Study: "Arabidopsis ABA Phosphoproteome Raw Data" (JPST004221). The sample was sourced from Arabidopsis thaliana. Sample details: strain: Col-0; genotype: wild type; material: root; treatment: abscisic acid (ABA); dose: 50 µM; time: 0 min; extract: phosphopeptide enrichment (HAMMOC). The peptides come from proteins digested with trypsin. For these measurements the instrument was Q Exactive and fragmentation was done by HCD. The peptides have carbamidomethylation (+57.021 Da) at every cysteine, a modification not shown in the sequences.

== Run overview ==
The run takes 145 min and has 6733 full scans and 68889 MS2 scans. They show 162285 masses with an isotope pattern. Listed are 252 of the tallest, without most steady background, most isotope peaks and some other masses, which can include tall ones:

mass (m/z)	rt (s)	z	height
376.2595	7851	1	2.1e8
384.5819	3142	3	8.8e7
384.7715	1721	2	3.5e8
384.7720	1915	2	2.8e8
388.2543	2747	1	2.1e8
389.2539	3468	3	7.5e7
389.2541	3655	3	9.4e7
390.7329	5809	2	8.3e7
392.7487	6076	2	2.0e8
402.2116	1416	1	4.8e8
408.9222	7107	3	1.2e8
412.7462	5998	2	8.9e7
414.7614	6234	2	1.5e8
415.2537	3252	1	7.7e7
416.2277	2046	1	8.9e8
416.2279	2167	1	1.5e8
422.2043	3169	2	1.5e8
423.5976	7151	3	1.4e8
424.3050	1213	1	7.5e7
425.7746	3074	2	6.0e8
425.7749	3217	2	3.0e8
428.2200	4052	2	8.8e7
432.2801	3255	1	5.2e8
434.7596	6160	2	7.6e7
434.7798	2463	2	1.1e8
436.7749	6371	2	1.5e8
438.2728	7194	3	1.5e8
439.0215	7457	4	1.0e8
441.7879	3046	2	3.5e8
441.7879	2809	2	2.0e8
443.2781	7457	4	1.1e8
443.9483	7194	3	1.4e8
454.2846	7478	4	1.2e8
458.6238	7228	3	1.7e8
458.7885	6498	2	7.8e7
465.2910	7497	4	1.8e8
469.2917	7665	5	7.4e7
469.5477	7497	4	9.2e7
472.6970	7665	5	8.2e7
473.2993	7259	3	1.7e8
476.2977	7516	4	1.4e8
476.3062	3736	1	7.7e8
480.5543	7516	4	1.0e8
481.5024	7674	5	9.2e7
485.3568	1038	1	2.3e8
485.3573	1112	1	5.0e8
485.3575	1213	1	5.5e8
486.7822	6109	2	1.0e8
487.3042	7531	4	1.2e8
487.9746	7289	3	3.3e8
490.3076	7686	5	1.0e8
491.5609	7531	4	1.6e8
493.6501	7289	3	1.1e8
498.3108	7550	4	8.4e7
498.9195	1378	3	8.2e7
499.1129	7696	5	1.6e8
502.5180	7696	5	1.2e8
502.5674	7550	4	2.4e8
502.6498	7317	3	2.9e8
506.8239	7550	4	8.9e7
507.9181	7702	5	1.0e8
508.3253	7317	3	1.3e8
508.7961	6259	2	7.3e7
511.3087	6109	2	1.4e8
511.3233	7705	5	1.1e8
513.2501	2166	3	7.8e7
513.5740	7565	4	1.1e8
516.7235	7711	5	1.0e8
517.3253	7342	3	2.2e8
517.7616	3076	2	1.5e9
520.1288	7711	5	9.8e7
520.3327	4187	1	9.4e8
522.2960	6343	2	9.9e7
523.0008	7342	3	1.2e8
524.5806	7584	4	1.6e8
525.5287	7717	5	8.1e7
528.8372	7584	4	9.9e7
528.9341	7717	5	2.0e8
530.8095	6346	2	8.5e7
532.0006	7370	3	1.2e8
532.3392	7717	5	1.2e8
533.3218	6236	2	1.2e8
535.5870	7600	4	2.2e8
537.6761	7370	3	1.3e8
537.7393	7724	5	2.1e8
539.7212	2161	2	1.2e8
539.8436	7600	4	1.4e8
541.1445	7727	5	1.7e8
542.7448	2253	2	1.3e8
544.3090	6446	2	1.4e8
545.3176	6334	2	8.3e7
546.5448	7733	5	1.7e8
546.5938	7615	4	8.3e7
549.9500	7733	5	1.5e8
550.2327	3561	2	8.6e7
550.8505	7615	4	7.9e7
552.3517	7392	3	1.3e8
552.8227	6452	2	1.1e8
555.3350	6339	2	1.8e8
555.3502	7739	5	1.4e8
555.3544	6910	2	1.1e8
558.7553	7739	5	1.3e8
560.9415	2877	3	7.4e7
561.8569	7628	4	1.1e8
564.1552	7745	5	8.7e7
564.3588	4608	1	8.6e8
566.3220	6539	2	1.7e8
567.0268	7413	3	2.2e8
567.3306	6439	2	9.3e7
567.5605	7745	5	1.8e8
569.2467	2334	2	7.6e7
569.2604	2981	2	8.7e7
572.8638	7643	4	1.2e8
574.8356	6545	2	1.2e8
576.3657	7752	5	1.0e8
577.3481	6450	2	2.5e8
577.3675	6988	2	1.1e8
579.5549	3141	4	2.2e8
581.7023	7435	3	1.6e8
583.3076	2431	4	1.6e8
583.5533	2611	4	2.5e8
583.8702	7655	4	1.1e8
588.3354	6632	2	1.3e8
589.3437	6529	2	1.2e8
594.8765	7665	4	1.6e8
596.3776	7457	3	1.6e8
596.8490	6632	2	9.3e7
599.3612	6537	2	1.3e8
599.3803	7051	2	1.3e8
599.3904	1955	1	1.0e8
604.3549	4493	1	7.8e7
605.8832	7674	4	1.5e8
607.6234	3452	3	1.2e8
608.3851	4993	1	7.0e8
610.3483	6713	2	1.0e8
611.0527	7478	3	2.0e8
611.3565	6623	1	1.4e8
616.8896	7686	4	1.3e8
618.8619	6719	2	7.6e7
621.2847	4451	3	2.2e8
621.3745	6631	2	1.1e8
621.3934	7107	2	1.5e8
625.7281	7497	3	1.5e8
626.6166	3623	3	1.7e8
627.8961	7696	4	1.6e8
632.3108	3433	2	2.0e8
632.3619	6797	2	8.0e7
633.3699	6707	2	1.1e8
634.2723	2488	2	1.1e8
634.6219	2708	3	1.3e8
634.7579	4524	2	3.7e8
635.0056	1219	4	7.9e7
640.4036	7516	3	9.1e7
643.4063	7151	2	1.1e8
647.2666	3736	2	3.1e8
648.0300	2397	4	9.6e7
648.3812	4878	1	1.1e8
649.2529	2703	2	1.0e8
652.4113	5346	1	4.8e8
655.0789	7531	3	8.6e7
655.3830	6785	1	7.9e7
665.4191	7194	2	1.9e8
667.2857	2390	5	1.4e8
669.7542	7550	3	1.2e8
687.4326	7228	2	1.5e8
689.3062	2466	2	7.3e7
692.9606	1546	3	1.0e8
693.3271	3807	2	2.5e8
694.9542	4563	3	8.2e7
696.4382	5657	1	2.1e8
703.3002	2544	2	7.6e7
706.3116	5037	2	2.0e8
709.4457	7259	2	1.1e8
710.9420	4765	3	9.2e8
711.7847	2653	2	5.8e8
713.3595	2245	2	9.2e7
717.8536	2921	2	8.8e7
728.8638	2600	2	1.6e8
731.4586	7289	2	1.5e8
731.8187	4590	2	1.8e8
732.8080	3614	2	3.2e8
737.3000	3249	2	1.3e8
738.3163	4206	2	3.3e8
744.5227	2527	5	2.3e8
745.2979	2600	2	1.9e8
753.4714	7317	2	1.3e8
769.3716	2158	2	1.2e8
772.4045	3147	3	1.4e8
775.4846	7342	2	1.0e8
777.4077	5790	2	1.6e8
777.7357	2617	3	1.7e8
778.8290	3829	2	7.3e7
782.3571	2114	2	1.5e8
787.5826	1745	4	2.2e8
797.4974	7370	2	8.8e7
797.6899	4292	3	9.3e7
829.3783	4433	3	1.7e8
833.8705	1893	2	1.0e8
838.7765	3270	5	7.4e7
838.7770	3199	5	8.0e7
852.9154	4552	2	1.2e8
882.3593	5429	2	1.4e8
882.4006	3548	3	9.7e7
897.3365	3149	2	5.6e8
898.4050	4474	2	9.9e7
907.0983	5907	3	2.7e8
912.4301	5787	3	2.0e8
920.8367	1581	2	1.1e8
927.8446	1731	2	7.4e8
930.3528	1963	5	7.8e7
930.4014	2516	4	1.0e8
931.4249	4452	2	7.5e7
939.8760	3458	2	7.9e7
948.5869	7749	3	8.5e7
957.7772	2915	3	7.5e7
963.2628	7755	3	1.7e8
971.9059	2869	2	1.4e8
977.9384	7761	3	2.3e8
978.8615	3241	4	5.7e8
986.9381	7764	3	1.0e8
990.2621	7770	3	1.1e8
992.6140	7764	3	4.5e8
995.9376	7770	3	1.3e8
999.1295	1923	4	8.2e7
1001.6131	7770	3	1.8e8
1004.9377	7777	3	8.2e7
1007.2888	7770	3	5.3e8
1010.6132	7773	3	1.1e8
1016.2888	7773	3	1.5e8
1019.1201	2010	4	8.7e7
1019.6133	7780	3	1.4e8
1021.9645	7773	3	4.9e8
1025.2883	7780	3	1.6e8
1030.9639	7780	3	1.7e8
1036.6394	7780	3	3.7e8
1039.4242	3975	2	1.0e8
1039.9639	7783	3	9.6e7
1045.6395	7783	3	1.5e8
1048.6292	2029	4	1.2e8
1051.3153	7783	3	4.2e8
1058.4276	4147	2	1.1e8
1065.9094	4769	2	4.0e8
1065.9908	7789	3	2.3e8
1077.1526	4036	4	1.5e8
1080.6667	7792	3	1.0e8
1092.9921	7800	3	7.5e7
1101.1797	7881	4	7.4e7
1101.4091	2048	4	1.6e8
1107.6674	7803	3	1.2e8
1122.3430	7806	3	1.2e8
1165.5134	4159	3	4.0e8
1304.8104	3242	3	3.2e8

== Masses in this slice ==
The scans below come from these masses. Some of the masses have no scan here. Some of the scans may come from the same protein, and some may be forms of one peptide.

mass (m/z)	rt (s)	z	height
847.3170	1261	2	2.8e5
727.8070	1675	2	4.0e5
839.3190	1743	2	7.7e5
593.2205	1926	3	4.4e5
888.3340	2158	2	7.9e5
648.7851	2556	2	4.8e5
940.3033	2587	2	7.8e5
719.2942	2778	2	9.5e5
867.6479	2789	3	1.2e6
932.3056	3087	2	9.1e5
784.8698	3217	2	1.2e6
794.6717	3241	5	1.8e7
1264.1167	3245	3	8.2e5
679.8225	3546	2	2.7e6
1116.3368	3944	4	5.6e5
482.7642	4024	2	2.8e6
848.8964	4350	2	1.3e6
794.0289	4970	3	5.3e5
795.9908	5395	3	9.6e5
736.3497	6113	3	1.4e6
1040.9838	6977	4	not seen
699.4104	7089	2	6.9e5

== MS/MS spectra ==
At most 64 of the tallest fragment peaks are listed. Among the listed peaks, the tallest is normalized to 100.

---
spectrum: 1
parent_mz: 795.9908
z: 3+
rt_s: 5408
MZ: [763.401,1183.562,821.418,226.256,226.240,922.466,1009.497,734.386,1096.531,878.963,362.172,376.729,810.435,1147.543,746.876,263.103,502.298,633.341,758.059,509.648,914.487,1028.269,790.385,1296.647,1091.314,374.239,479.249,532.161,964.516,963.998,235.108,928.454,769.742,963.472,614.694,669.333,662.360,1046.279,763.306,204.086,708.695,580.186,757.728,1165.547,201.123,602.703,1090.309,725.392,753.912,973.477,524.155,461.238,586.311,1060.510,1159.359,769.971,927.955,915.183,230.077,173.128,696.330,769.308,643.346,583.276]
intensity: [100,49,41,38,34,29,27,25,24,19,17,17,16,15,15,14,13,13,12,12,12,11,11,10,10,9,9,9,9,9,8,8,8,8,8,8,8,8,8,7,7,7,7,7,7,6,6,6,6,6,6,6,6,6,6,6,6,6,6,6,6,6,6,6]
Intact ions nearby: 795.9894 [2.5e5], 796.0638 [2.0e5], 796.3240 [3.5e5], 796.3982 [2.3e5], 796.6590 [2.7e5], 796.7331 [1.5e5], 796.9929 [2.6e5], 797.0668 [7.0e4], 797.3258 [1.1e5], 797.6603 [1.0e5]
Best candidate: unassigned

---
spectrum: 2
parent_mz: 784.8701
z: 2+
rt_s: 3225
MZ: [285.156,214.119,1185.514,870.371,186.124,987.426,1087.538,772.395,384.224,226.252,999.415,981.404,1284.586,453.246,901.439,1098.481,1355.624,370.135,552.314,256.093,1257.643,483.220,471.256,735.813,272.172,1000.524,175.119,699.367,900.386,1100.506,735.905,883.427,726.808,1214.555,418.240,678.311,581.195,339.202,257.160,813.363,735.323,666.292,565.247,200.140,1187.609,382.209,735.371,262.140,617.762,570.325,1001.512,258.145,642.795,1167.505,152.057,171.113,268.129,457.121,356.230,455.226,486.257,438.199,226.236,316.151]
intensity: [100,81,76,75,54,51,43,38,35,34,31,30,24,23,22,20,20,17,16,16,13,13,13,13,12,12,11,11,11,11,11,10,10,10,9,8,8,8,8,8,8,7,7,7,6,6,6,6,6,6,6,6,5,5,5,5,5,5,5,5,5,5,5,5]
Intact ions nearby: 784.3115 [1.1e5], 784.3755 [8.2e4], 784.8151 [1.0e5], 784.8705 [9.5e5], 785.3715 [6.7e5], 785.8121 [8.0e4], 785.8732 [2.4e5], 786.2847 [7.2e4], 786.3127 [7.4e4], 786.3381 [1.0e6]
Best candidate: NVAVSVEPTSS[Phospho]SGVR (prob. 0.50) / NVAVSVEPTS[Phospho]SSGVR (prob. 0.35) / NVAVSVEPT[Phospho]SSSGVR (prob. 0.10)
Protein: Sister chromatid cohesion protein PDS5 homolog D (PDS5D, A8MRD9)
Interpreted peaks, taking the likeliest candidate:
int(VA) 171.11
y1 175.12
a2 186.12
b2 214.12
a3 257.16
int(AVS) 258.15
b3-NH3 268.13
b3 285.16
int(SVE) 316.15
a4 356.23
b4 384.22
y4 418.24
b5-H2O 453.25
b5 471.26
b6-H2O 552.31
b6 570.33
y12++ 642.80
y13++ 678.31
b7 699.37
y8-H3PO4 772.40
y8 870.37
y9-H3PO4 901.44
y9-H2O 981.40
y9 999.42
y11-H3PO4 1087.54
y10 1098.48
y11-H2O 1167.51
y11 1185.51
y13-H3PO4 1257.64
y12 1284.59
y13 1355.62

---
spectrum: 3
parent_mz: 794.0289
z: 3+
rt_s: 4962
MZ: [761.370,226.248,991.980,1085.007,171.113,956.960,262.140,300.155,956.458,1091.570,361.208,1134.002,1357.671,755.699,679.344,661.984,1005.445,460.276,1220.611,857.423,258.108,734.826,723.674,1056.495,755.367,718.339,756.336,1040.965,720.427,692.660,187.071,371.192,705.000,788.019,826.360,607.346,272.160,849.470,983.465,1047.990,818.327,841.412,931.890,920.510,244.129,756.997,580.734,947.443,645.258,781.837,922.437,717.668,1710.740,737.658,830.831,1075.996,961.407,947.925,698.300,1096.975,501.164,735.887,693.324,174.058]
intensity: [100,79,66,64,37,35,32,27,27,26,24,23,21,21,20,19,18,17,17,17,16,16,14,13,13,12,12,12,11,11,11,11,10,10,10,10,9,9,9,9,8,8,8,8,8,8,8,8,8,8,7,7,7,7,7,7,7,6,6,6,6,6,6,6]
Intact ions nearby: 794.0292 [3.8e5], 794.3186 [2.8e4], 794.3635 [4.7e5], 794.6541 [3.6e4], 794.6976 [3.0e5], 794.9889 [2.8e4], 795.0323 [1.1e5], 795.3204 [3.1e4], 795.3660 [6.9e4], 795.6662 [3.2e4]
Best candidate: IGEAS[Phospho]EENIHEGNAELFVVDK (prob. 0.99)
Protein: Pseudouridine synthase I TruA alpha/beta domain-containing protein (At1g20370, A0A654EMB0)
Interpreted peaks:
b2 171.11
int(GE) 187.07
y2-H2O 244.13
int(GEA) 258.11
y2 262.14
a3 272.16
b3 300.16
y3 361.21
b4 371.19
y4 460.28
b10++ 580.73
y5 607.35
b11++ 645.26
y12++ 679.34
b7-H3PO4 698.30
y6 720.43
y13++ 735.89
y20+++ 756.34
precursor-H3PO4+++ 761.37
b15-H3PO4++ 781.84
precursor-H2O+++ 788.02
b15++ 830.83
y7 849.47
y15++ 857.42
y8 920.51
y17-H3PO4++ 956.46
y17-H3PO4++ 13C 956.96
y18-H3PO4++ 991.98
y17++ 1005.45
y18++ 1040.97
y19-H3PO4++ 1056.50
y20-H3PO4++ 1085.01
y10 1091.57
y19-NH3++ 1096.98
y20++ 1134.00
y11 1220.61
y12 1357.67

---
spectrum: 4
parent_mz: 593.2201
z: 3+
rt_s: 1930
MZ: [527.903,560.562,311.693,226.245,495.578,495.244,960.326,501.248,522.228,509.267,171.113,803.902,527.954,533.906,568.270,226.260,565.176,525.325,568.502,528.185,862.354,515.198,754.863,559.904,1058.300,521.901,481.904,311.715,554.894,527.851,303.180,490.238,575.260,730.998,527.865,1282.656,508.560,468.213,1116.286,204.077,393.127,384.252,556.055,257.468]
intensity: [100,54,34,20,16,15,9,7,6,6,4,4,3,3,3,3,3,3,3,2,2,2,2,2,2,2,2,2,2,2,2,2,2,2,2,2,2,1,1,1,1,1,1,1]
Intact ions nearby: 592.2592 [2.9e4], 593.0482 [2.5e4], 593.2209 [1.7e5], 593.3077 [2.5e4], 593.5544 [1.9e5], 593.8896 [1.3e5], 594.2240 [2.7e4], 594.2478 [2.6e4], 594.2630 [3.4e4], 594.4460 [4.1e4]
Best candidate: no confident match

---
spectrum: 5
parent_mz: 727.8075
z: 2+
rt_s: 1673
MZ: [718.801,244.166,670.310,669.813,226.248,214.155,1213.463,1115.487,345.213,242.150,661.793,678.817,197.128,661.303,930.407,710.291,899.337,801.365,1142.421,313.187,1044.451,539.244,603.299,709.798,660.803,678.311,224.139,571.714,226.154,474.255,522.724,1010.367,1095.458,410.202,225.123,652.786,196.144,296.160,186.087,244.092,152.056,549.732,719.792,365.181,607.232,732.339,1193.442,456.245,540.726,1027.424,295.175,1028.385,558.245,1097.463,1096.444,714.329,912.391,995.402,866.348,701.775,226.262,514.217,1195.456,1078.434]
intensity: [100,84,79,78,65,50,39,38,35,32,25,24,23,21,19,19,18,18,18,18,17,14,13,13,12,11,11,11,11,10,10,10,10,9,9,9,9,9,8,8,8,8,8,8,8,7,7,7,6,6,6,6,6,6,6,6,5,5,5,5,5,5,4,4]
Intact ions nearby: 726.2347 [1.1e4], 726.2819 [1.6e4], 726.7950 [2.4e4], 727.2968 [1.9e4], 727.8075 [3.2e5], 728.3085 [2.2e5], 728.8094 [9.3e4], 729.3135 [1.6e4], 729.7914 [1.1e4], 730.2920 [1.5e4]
Best candidate: QLANES[Phospho]EEETPK (prob. 0.99)
Protein: Sister chromatid cohesion protein PDS5 homolog D (PDS5D, A8MRD9)
Interpreted peaks:
int(AN) 186.09
a2 214.16
b2-H2O 224.14
b2-NH3 225.12
y2-H2O 226.15
b2 242.15
int(NE) 244.09
y2 244.17
b3-H2O 295.18
b3-NH3 296.16
b3 313.19
y3 345.21
b4-NH3 410.20
y4-H2O 456.25
y4 474.26
y9-H3PO4++ 522.72
b5-NH3 539.24
y10-H3PO4++ 558.25
y9++ 571.71
y5 603.30
y10++ 607.23
precursor-H3PO4++ 678.82
y6-H2O 714.33
precursor-H2O++ 718.80
y6 732.34
y7-H3PO4 801.37
y7 899.34
y8-H3PO4 930.41
y8-H2O 1010.37
y8 1028.39
y9-H3PO4 1044.45
y10-H3PO4 1115.49
y9 1142.42
b10-H2O 1193.44
y10-H2O 1195.46
y10 1213.46

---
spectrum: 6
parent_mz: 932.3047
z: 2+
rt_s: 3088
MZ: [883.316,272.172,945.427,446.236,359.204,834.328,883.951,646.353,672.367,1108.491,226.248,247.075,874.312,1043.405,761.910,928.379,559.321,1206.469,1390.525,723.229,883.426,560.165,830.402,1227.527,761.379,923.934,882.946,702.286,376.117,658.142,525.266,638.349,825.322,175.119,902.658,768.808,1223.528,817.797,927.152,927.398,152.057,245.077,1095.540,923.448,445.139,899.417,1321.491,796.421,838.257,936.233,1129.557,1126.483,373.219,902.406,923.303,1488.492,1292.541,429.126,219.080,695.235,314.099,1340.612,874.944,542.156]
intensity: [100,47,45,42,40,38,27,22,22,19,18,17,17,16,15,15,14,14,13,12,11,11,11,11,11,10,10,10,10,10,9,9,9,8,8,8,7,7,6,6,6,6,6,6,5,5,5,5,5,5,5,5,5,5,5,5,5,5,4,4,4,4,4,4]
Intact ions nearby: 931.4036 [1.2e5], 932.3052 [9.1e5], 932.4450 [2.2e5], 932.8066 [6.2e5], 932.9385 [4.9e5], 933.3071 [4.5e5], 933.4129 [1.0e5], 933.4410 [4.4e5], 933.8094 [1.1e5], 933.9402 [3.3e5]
Best candidate: MDES[Phospho]DYDS[Phospho]DSLSSPR (prob. 0.99)
Protein: Sister chromatid cohesion protein PDS5 homolog D (PDS5D, A8MRD9)
Interpreted peaks:
y1 175.12
a2 219.08
int(DE) 245.08
b2 247.08
y2 272.17
y3 359.20
b3 376.12
b4-H3PO4 445.14
y4 446.24
y5 559.32
b5-H3PO4 560.17
y6 646.35
b5 658.14
b6-H3PO4 723.23
y7 761.38
y14-H3PO4++ 817.80
y8-H3PO4 830.40
b7-H3PO4 838.26
precursor-H3PO4++ 883.32
precursor-H2O++ 923.30
y8 928.38
b7 936.23
y9-H3PO4 945.43
y9 1043.41
y10-H3PO4 1108.49
y10 1206.47
y11-H3PO4 1223.53
y11 1321.49
y12-H3PO4 1390.53
y12 1488.49

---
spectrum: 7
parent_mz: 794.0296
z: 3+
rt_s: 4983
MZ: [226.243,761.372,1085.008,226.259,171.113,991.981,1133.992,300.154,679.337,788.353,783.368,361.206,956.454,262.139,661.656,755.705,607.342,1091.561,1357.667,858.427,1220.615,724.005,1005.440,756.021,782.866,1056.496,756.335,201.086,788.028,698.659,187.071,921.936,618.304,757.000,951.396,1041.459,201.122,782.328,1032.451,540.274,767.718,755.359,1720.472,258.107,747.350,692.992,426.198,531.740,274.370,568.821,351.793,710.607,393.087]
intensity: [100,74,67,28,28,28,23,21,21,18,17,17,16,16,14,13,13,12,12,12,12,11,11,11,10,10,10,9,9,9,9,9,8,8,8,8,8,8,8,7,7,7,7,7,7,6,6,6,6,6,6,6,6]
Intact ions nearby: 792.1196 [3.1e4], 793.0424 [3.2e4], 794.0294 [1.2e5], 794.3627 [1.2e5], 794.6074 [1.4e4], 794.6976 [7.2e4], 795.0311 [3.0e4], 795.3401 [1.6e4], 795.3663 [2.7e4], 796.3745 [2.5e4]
The same precursor as scan 3 and at about the same time. Recurring here: scan 3's y5, y10, y11, y12, y12++, y17++, y20++ and y20+++.
Best candidate: IGEAS[Phospho]EENIHEGNAELFVVDK (prob. 0.99)
Protein: Pseudouridine synthase I TruA alpha/beta domain-containing protein (At1g20370, A0A654EMB0)
Interpreted peaks:
b2 171.11
int(GE) 187.07
int(EA) 201.09
int(GEA) 258.11
y2 262.14
b3 300.15
y3 361.21
b10-H3PO4++ 531.74
y5 607.34
y12++ 679.34
y20+++ 756.34
precursor-H3PO4+++ 761.37
precursor-H2O+++ 788.03
precursor-NH3+++ 788.35
y16++ 921.94
y17-H3PO4++ 956.45
y18-H3PO4++ 991.98
y17++ 1005.44
y18-NH3++ 1032.45
y19-H3PO4++ 1056.50
y20-H3PO4++ 1085.01
y10 1091.56
y20++ 1133.99
y11 1220.62
y12 1357.67

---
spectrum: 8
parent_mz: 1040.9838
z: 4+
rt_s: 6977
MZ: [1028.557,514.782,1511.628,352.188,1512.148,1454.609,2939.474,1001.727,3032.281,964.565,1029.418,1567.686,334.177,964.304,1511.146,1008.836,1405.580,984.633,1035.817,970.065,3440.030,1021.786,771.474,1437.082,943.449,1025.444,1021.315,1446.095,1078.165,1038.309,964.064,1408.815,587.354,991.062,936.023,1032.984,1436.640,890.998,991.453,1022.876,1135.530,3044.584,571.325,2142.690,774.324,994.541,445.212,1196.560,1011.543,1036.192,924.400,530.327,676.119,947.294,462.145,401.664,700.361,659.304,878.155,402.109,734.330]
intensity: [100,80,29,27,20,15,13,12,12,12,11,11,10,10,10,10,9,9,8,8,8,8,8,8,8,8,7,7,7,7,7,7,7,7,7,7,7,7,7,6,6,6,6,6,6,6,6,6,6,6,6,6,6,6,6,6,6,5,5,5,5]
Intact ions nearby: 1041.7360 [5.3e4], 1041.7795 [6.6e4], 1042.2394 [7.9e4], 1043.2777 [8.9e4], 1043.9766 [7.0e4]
Best candidate: DATGSLNDFNGGDAM[Oxidation]NSDELLIHECDVLIPCALGGVLNK (prob. 0.60) / other (prob. 0.40)
Protein: Glutamate dehydrogenase 2 (GDH2, Q38946), if the peptide is right
Interpreted peaks:
y10++ 514.78
y5 530.33
y11++ 571.33
y6 587.35
b7 659.30
y8 771.47
b8 774.32
y10-NH3 1011.54
y10 1028.56

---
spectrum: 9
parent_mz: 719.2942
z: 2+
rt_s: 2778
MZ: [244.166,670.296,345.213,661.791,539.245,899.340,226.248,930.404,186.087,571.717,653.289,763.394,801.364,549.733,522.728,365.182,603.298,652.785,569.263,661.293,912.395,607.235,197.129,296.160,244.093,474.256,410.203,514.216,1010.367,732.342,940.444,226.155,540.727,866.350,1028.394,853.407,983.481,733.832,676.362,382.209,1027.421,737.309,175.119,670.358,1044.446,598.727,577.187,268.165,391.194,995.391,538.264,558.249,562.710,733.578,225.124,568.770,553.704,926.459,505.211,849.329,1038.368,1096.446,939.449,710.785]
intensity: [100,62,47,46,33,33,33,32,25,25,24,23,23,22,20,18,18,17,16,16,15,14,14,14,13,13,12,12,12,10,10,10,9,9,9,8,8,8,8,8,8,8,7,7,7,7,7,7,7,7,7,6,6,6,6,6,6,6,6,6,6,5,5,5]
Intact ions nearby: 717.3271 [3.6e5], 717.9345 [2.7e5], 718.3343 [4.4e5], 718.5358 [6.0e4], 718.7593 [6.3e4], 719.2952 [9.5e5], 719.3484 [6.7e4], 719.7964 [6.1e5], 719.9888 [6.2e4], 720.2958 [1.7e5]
Against scan 5, the neutral mass is about 17.03 Da lighter. Shared peaks include that scan's y2, y3, y4, y5, y6, y7, y9++ and y10++. Moved by the same mass: scan 5's b2 to 225.12, b3 to 296.16.
Best candidate: [Gln->pyro-Glu]-QLANES[Phospho]EEETPK (prob. 0.99)
Protein: Sister chromatid cohesion protein PDS5 homolog D (PDS5D, A8MRD9)
Interpreted peaks:
int(AN) 186.09
a2 197.13
b2 225.12
y2-H2O 226.16
int(NE) 244.09
y2 244.17
a3 268.17
b3 296.16
y3 345.21
a4 382.21
b4 410.20
y4 474.26
y9-H3PO4++ 522.73
b5 539.25
y10-H3PO4++ 558.25
y9-H2O++ 562.71
y9++ 571.72
y10-NH3++ 598.73
y5 603.30
y10++ 607.24
precursor-NH3++ 710.79
y6 732.34
b7-H3PO4 737.31
y7-H3PO4 801.36
b8-H3PO4 866.35
y7 899.34
y8-H3PO4 930.40
b9-H3PO4 995.39
y8-H2O 1010.37
y9-H3PO4 1044.45
b10-H3PO4 1096.45

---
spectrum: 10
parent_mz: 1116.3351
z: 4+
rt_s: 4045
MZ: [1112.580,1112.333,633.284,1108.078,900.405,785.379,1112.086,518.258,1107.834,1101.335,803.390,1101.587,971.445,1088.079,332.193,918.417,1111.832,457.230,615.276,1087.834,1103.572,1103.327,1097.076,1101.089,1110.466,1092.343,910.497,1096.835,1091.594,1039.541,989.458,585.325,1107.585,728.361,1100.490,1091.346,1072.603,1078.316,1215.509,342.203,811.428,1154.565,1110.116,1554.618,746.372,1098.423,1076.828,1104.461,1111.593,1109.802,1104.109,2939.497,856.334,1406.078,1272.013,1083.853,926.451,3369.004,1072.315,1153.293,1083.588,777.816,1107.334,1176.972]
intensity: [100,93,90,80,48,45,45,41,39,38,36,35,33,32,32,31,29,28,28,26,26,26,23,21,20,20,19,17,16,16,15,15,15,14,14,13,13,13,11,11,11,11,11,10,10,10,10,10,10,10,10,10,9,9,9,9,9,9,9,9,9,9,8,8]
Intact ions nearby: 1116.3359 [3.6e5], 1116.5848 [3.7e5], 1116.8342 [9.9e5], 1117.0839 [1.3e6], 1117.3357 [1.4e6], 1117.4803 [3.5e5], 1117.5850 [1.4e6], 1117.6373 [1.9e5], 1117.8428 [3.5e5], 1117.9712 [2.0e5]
Best candidate: unknown

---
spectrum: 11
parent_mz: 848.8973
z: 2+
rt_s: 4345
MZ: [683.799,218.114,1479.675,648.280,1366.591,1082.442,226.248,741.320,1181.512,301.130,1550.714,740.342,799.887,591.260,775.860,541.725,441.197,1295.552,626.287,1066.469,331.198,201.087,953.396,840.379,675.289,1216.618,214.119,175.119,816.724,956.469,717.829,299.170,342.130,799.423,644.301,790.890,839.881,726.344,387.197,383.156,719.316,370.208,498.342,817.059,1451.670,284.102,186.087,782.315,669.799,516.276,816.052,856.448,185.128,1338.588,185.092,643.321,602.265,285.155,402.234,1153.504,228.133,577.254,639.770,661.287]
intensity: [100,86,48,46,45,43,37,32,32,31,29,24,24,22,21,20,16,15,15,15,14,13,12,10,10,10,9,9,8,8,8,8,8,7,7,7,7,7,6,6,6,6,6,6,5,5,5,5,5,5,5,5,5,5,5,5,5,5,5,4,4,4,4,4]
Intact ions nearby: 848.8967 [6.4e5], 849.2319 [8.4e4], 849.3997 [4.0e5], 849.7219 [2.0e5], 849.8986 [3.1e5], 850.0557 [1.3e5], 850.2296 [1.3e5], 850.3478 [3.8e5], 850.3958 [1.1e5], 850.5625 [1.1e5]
Best candidate: YHPEVDPDEVNALAQ (prob. 0.99)
Protein: Glutamate dehydrogenase 2 (GDH2, Q38946) (or a close relative)
Interpreted peaks:
int(AL) 185.13
int(NA) 186.09
y2-NH3 201.09
int(VN) 214.12
y2 218.11
int(VNA) 285.16
int(NAL) 299.17
b2 301.13
y3 331.20
int(PDE) 342.13
int(NALA) 370.21
y4 402.23
int(PEVD) 441.20
y5 516.28
b9++ 541.73
b10++ 591.26
b5 626.29
b11-NH3++ 639.77
b11++ 648.28
b12-NH3++ 675.29
b12++ 683.80
b13++ 740.34
b6 741.32
b14++ 775.86
precursor-NH3++ 840.38
b8 953.40
y9 956.47
b9 1082.44
b10 1181.51
b11 1295.55
a12 1338.59
b12 1366.59
b13 1479.68
b14 1550.71

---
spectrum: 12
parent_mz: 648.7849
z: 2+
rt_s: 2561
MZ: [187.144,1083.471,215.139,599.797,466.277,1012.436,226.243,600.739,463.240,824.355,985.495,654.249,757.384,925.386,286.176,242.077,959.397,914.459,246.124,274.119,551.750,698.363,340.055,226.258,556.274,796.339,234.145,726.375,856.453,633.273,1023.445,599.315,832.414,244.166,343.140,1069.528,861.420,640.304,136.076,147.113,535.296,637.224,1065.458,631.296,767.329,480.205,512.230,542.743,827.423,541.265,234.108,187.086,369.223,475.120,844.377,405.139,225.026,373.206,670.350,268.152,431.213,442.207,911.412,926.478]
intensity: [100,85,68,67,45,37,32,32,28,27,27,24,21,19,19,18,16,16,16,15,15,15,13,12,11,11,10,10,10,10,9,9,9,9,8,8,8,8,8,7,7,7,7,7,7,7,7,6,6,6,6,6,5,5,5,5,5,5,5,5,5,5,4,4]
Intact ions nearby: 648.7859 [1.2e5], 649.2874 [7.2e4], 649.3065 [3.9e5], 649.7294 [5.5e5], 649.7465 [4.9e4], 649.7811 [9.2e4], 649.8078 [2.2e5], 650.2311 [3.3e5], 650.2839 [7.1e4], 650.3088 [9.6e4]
Best candidate: SWS[Phospho]VSAHEVSK (prob. 0.99)
Protein: Auxin canalization protein (DUF828) (FL2, Q9LUI0)
Interpreted peaks:
y1 147.11
y2 234.15
a2 246.12
b2 274.12
b3-H3PO4 343.14
b4-H3PO4 442.21
y9-H3PO4++ 463.24
y9++ 512.23
y5 599.32
precursor-H3PO4++ 599.80
y6 670.35
y7 757.38
y8 856.45
y9 1023.45

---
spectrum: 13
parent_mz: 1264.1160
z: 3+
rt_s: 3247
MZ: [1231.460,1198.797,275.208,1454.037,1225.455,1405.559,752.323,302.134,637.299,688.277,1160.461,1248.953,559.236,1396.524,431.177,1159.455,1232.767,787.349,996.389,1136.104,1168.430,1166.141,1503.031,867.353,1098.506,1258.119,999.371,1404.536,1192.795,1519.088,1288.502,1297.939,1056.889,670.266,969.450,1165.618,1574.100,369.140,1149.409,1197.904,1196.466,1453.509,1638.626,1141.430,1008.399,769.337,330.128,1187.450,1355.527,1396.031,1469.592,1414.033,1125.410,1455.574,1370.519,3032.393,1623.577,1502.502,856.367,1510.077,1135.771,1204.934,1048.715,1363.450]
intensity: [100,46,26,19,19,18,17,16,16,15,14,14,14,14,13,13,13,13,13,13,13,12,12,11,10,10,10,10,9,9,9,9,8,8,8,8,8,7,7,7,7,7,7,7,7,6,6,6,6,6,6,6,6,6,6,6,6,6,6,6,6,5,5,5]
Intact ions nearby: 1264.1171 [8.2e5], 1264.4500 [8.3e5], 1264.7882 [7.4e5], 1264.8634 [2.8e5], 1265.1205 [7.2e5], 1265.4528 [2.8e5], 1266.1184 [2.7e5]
Best candidate: TAEEQEVS[Phospho]LEAES[Phospho]DDRS[Phospho]EEQEYEDDCSDKK (prob. 0.98)
Protein: Sister chromatid cohesion protein PDS5 homolog D (PDS5D, A8MRD9)
Interpreted peaks:
y2 275.21
b3 302.13
int(AEE) 330.13
b4 431.18
b5 559.24
y5 637.30
b6-H2O 670.27
b6 688.28
y6 752.32
b7-H2O 769.34
b7 787.35
b8-H3PO4 856.37
y7 867.35
b9-H3PO4 969.45
y8 996.39
y15++ 999.37
y16++ 1056.89
y9 1159.46
y9 13C 1160.46
b10 1196.47
y18++ 1197.90
precursor-H3PO4+++ 1231.46
y20-H3PO4++ 1248.95
precursor-H2O+++ 1258.12
y10 1288.50
y20++ 1297.94
b23-H2O++ 1453.51
y23++ 1502.50

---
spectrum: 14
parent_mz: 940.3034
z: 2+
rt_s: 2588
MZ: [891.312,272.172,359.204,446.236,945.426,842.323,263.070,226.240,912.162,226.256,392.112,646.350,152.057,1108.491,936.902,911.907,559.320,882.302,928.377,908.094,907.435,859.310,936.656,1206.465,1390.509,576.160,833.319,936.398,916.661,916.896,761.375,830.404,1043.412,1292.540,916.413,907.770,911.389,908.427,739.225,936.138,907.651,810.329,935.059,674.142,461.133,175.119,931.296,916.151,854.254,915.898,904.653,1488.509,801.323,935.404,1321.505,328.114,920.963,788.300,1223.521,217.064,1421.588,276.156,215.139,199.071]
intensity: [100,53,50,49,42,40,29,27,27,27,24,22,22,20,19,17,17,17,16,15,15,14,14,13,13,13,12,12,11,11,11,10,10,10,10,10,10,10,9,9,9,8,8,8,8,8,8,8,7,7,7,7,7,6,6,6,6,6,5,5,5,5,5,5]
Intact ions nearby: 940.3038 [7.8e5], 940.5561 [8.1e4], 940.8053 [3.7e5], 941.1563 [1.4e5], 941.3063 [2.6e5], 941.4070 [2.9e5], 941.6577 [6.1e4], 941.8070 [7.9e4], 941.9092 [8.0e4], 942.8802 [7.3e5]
Compared with scan 6, this peptide measures about 16.00 Da heavier. Recurring here: scan 6's y4, y5, y6, y7, y8, y9, y10 and y11. Moved by the same mass: that scan's b2 to 263.07, b3 to 392.11, b5 to 674.14.
Best candidate: M[Oxidation]DES[Phospho]DYDS[Phospho]DSLSSPR (prob. 0.99)
Protein: Sister chromatid cohesion protein PDS5 homolog D (PDS5D, A8MRD9)
Interpreted peaks:
y1 175.12
b2-CH4SO 199.07
b2 263.07
y2 272.17
b3-CH4SO 328.11
y3 359.20
b3 392.11
y4 446.24
b4-H3PO4 461.13
y5 559.32
b5-H3PO4 576.16
y6 646.35
b5 674.14
b6-H3PO4 739.23
y7 761.38
y8-H3PO4 830.40
b7-H3PO4 854.25
precursor-H3PO4++ 891.31
y8 928.38
precursor-H2O++ 931.30
y9-H3PO4 945.43
y9 1043.41
y10-H3PO4 1108.49
y10 1206.47
y11-H3PO4 1223.52
y11 1321.51
y12-H3PO4 1390.51

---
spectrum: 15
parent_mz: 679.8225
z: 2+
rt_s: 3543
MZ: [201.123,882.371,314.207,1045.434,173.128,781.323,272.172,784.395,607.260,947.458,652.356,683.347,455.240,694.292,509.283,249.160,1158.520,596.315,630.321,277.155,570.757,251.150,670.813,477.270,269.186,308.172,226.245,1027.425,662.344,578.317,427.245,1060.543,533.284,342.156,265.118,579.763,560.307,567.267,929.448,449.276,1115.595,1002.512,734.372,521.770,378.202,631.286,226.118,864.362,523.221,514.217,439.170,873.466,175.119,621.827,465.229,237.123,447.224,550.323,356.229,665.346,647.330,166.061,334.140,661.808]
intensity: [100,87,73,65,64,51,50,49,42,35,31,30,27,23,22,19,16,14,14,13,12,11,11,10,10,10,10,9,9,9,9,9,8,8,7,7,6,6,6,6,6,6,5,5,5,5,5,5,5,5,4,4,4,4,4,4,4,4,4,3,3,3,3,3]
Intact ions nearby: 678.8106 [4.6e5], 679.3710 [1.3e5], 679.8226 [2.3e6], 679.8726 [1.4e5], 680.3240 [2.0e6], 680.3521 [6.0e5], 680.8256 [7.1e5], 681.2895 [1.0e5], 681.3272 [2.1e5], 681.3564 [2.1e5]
Best candidate: SLLYTSSPAS[Phospho]PR (prob. 0.99)
Protein: Auxin response factor (AT9943_LOCUS9621, A0A7G2EEI2)
Interpreted peaks:
a2 173.13
y1 175.12
b2 201.12
int(YT-CO) 237.12
int(LY-CO) 249.16
int(YT) 265.12
y2 272.17
int(LY) 277.16
b3 314.21
int(LYT) 378.20
y3 439.17
a4 449.28
b4 477.27
y5-H3PO4 509.28
y9-H2O++ 514.22
y9++ 523.22
a5 550.32
b5-H2O 560.31
y10-H2O++ 570.76
b5 578.32
y10++ 579.76
y6-H3PO4 596.32
y5 607.26
b6 665.35
precursor-H2O++ 670.81
y7-H3PO4 683.35
y6 694.29
b7-H2O 734.37
y7 781.32
y8-H3PO4 784.40
y8-H2O 864.36
y8 882.37
y9-H3PO4 947.46
y9-H2O 1027.43
y9 1045.43
y10-H3PO4 1060.54
y10 1158.52

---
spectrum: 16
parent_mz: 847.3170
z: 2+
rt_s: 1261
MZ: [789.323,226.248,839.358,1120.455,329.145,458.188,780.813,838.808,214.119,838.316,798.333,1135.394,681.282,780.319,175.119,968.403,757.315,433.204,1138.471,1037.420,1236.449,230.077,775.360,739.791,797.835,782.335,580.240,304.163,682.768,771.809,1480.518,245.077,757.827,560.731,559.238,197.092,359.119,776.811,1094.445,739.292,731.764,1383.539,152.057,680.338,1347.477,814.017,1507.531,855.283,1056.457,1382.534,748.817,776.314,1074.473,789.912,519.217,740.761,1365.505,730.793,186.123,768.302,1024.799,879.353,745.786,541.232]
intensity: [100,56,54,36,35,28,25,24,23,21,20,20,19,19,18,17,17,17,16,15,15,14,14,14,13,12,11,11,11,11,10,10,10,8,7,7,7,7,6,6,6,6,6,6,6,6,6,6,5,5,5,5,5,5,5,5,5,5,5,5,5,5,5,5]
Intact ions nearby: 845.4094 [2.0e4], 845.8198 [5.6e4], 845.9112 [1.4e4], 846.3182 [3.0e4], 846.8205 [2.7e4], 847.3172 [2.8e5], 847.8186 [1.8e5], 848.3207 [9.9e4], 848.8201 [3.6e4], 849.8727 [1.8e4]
Best candidate: VNDETS[Phospho]EGTTM[Oxidation]EER (prob. 0.99)
Protein: Pseudouridine synthase I TruA alpha/beta domain-containing protein (At1g20370, A0A654EMB0)
Interpreted peaks:
y1 175.12
a2 186.12
b2-NH3 197.09
b2 214.12
int(ND) 230.08
int(DE) 245.08
y2 304.16
b3 329.15
int(NDE) 359.12
y3 433.20
b4 458.19
y9-H3PO4++ 519.22
b5-H2O 541.23
b5 559.24
y4 580.24
y5 681.28
y12-H2O++ 731.76
y12++ 740.76
y7-CH4SO 775.36
y6 782.34
precursor-H3PO4++ 798.33
precursor-H2O++ 838.32
precursor-NH3++ 838.81
y7 839.36
b7 855.28
y8 968.40
y9-H3PO4 1037.42
y9 1135.39
y10-H3PO4 1138.47
y10 1236.45
y11-H2O 1347.48
y11 1365.51
y12-H3PO4 1382.53
y12-H3PO4 13C 1383.54
y12 1480.52

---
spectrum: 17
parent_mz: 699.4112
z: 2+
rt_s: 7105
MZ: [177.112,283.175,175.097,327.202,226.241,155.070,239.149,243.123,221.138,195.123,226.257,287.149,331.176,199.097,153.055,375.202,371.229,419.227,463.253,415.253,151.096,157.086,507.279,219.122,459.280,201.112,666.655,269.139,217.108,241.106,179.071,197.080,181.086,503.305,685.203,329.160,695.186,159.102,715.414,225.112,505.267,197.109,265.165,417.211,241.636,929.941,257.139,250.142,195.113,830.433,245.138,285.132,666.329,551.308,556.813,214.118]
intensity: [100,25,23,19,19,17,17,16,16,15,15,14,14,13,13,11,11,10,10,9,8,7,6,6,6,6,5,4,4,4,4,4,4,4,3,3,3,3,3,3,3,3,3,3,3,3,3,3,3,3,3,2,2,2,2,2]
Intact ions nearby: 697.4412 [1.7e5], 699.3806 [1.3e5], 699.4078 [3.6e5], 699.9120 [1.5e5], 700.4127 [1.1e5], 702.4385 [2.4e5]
Best candidate: none found

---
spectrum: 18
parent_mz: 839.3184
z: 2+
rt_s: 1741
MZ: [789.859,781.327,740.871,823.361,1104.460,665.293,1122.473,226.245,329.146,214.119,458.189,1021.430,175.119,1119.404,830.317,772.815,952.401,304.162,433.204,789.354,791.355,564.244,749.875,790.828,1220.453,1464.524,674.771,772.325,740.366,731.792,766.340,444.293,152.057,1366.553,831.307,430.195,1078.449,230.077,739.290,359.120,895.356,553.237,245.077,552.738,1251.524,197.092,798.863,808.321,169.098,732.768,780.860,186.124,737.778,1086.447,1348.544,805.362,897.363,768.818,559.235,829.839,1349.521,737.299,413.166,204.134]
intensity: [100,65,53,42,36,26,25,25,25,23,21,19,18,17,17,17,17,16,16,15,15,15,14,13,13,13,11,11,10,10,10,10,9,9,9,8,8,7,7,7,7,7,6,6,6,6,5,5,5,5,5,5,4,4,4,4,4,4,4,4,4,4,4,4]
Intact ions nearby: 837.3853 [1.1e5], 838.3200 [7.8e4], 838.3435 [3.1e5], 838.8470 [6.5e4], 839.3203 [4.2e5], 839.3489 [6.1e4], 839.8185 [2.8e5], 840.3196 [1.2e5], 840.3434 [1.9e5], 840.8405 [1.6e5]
Compared with scan 16, the neutral mass is about 16.00 Da lighter. Recurring here: scan 16's b2, b3, b4, b5, y1, y2 and y3. Moved by the same mass: scan 16's y4 to 564.24, y5 to 665.29, y6 to 766.34, y7 to 823.36, y8 to 952.40.
Best candidate: VNDETS[Phospho]EGTTMEER (prob. 0.99)
Protein: Pseudouridine synthase I TruA alpha/beta domain-containing protein (At1g20370, A0A654EMB0)
Interpreted peaks:
y1 175.12
a2 186.12
b2-NH3 197.09
b2 214.12
int(ND) 230.08
int(DE) 245.08
y2 304.16
b3 329.15
int(NDE) 359.12
a4 430.20
y3 433.20
b4 458.19
b5 559.24
y4 564.24
y5 665.29
y12++ 732.77
y6 766.34
y7 823.36
precursor-H2O++ 830.32
y8 952.40
y9-H3PO4 1021.43
y9 1119.40
y10-H3PO4 1122.47
y10 1220.45
y11-H3PO4 1251.52
y12-H3PO4 1366.55
y12 1464.52

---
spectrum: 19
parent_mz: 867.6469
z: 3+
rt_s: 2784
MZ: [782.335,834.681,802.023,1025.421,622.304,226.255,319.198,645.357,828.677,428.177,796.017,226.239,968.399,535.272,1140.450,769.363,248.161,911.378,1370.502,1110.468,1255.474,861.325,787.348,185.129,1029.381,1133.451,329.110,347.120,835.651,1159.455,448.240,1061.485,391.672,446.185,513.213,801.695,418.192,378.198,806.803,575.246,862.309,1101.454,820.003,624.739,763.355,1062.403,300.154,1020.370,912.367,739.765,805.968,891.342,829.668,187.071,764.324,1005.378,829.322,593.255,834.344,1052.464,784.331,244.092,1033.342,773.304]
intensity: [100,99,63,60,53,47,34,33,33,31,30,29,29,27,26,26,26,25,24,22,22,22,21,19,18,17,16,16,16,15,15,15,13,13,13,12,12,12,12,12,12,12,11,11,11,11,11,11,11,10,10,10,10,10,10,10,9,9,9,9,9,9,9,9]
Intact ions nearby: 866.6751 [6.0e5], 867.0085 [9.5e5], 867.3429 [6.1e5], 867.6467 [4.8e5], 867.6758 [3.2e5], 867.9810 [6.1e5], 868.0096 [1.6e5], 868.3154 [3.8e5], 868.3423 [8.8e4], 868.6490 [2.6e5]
Best candidate: GSDSVFS[Phospho]GGDGGGADDDGGECSSEATK (prob. 0.99)
Protein: TraB family protein (AXX17_At1g04680, A0A178W1Q7)
Interpreted peaks:
int(AD) 187.07
int(GAD) 244.09
y2 248.16
y3 319.20
b4-H2O 329.11
b4 347.12
y7++ 391.67
a5 418.19
b5-H2O 428.18
b5 446.19
y4 448.24
y10++ 513.21
y5 535.27
b6-H2O 575.25
b6 593.26
y6 622.30
y7-H2O 764.32
y7 782.34
y17++ 806.80
b10-H3PO4 891.34
y8 911.38
y9 968.40
y10 1025.42
y22-H3PO4++ 1029.38
b13-H3PO4 1062.40
b14-H3PO4 1133.45
y11 1140.45
y12 1255.47
y13 1370.50

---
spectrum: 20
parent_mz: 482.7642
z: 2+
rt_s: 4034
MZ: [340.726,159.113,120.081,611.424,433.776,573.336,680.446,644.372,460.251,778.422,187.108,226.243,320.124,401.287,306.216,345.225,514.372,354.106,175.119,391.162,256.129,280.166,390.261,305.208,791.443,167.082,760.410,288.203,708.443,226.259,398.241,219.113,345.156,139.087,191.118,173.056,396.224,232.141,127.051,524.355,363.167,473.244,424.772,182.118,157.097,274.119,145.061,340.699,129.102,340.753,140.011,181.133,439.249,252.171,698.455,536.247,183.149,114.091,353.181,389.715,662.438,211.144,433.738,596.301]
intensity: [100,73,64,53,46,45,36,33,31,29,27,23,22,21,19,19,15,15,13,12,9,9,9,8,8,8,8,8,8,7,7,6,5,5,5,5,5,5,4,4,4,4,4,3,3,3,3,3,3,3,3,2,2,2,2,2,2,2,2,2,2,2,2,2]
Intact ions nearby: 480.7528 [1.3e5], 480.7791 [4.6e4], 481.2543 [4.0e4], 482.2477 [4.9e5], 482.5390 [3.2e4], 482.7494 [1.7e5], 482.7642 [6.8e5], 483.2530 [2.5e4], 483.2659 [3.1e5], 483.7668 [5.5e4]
Best candidate: SVS[Phospho]PIIIR (prob. 0.99)
Protein: T22C5.14 (Q9SFZ0)
Interpreted peaks:
a2 159.11
y1 175.12
int(PI-CO) 183.15
b2 187.11
int(PI) 211.14
b3-H3PO4 256.13
y2 288.20
y5++ 306.22
y6-H3PO4++ 340.73
b4-H3PO4 353.18
b3 354.11
y6++ 389.72
y7-H3PO4++ 390.26
y3 401.29
precursor-H3PO4++ 433.78
y7++ 439.25
y4 514.37
y5 611.42
y6-H3PO4 680.45
y6-H2O 760.41
y6 778.42

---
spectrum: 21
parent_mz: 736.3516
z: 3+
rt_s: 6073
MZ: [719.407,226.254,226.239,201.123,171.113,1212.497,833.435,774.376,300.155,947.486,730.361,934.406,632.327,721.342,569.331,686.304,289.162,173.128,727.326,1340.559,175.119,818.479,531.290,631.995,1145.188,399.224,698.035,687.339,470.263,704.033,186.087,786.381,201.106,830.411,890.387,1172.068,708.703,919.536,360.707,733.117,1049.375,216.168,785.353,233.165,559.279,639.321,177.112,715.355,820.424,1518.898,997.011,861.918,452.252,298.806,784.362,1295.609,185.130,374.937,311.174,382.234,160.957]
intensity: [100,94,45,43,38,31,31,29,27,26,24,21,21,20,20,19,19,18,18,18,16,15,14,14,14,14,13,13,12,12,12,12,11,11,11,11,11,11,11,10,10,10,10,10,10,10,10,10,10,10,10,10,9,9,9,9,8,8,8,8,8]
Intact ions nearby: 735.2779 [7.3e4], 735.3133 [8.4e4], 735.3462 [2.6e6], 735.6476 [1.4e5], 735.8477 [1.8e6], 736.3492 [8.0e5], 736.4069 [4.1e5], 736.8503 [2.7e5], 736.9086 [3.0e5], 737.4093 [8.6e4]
Best candidate: GLEVAVANLQDYCNELENR (prob. 0.99)
Protein: Exocyst complex component SEC10a (SEC10a, X5JA13) (or a close relative)
Interpreted peaks:
b2 171.11
y1 175.12
y2 289.16
b3 300.16
b4 399.22
b5-H2O 452.25
b5 470.26
y4 531.29
b6 569.33
y11++ 727.33
y6 774.38
y7 934.41
y9 1212.50
y10 1340.56

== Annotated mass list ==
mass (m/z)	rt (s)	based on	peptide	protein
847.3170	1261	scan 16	VNDETS[Phospho]EGTTM[Oxidation]EER	Pseudouridine synthase I TruA alpha/beta domain-containing protein (A0A654EMB0)
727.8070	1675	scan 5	QLANES[Phospho]EEETPK	PDS5D
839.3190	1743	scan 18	VNDETS[Phospho]EGTTMEER	Pseudouridine synthase I TruA alpha/beta domain-containing protein (A0A654EMB0)
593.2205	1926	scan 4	no label	-
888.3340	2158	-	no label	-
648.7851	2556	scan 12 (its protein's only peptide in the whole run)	SWS[Phospho]VSAHEVSK	FL2 (rests on one peptide)
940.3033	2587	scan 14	M[Oxidation]DES[Phospho]DYDS[Phospho]DSLSSPR	PDS5D
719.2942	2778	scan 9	[Gln->pyro-Glu]-QLANES[Phospho]EEETPK	PDS5D
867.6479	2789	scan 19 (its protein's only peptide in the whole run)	GSDSVFS[Phospho]GGDGGGADDDGGECSSEATK	TraB family protein (A0A178W1Q7) (rests on one peptide)
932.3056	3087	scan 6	MDES[Phospho]DYDS[Phospho]DSLSSPR	PDS5D
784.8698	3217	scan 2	NVAVSVEPTSS[Phospho]SGVR (site uncertain)	PDS5D
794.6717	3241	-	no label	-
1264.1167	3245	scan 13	TAEEQEVS[Phospho]LEAES[Phospho]DDRS[Phospho]EEQEYEDDCSDKK	PDS5D
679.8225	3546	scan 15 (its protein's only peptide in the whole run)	SLLYTSSPAS[Phospho]PR	Auxin response factor (A0A7G2EEI2) (rests on one peptide)
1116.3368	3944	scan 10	no label	-
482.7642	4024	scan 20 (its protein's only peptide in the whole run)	SVS[Phospho]PIIIR	T22C5.14 (Q9SFZ0) (rests on one peptide)
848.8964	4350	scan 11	YHPEVDPDEVNALAQ	GDH2 (or a close relative)
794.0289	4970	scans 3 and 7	IGEAS[Phospho]EENIHEGNAELFVVDK	Pseudouridine synthase I TruA alpha/beta domain-containing protein (A0A654EMB0)
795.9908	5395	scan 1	no label	-
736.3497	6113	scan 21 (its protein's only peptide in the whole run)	GLEVAVANLQDYCNELENR	SEC10a (or a close relative) (rests on one peptide)
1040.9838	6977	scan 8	DATGSLNDFNGGDAM[Oxidation]NSDELLIHECDVLIPCALGGVLNK (uncertain)	GDH2, if the peptide is right
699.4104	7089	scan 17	no label	-

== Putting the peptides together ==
- Scans 2, 5, 6, 9, 13 and 14: 4 peptides of Sister chromatid cohesion protein PDS5 homolog D (PDS5D, A8MRD9). These scans cover residues 415-429, 525-536, 644-658 and 699-728 of its 826 residues.
- Scans 3, 7, 16 and 18: 2 peptides of Pseudouridine synthase I TruA alpha/beta domain-containing protein (At1g20370, A0A654EMB0). These scans cover residues 506-540 of its 549 residues.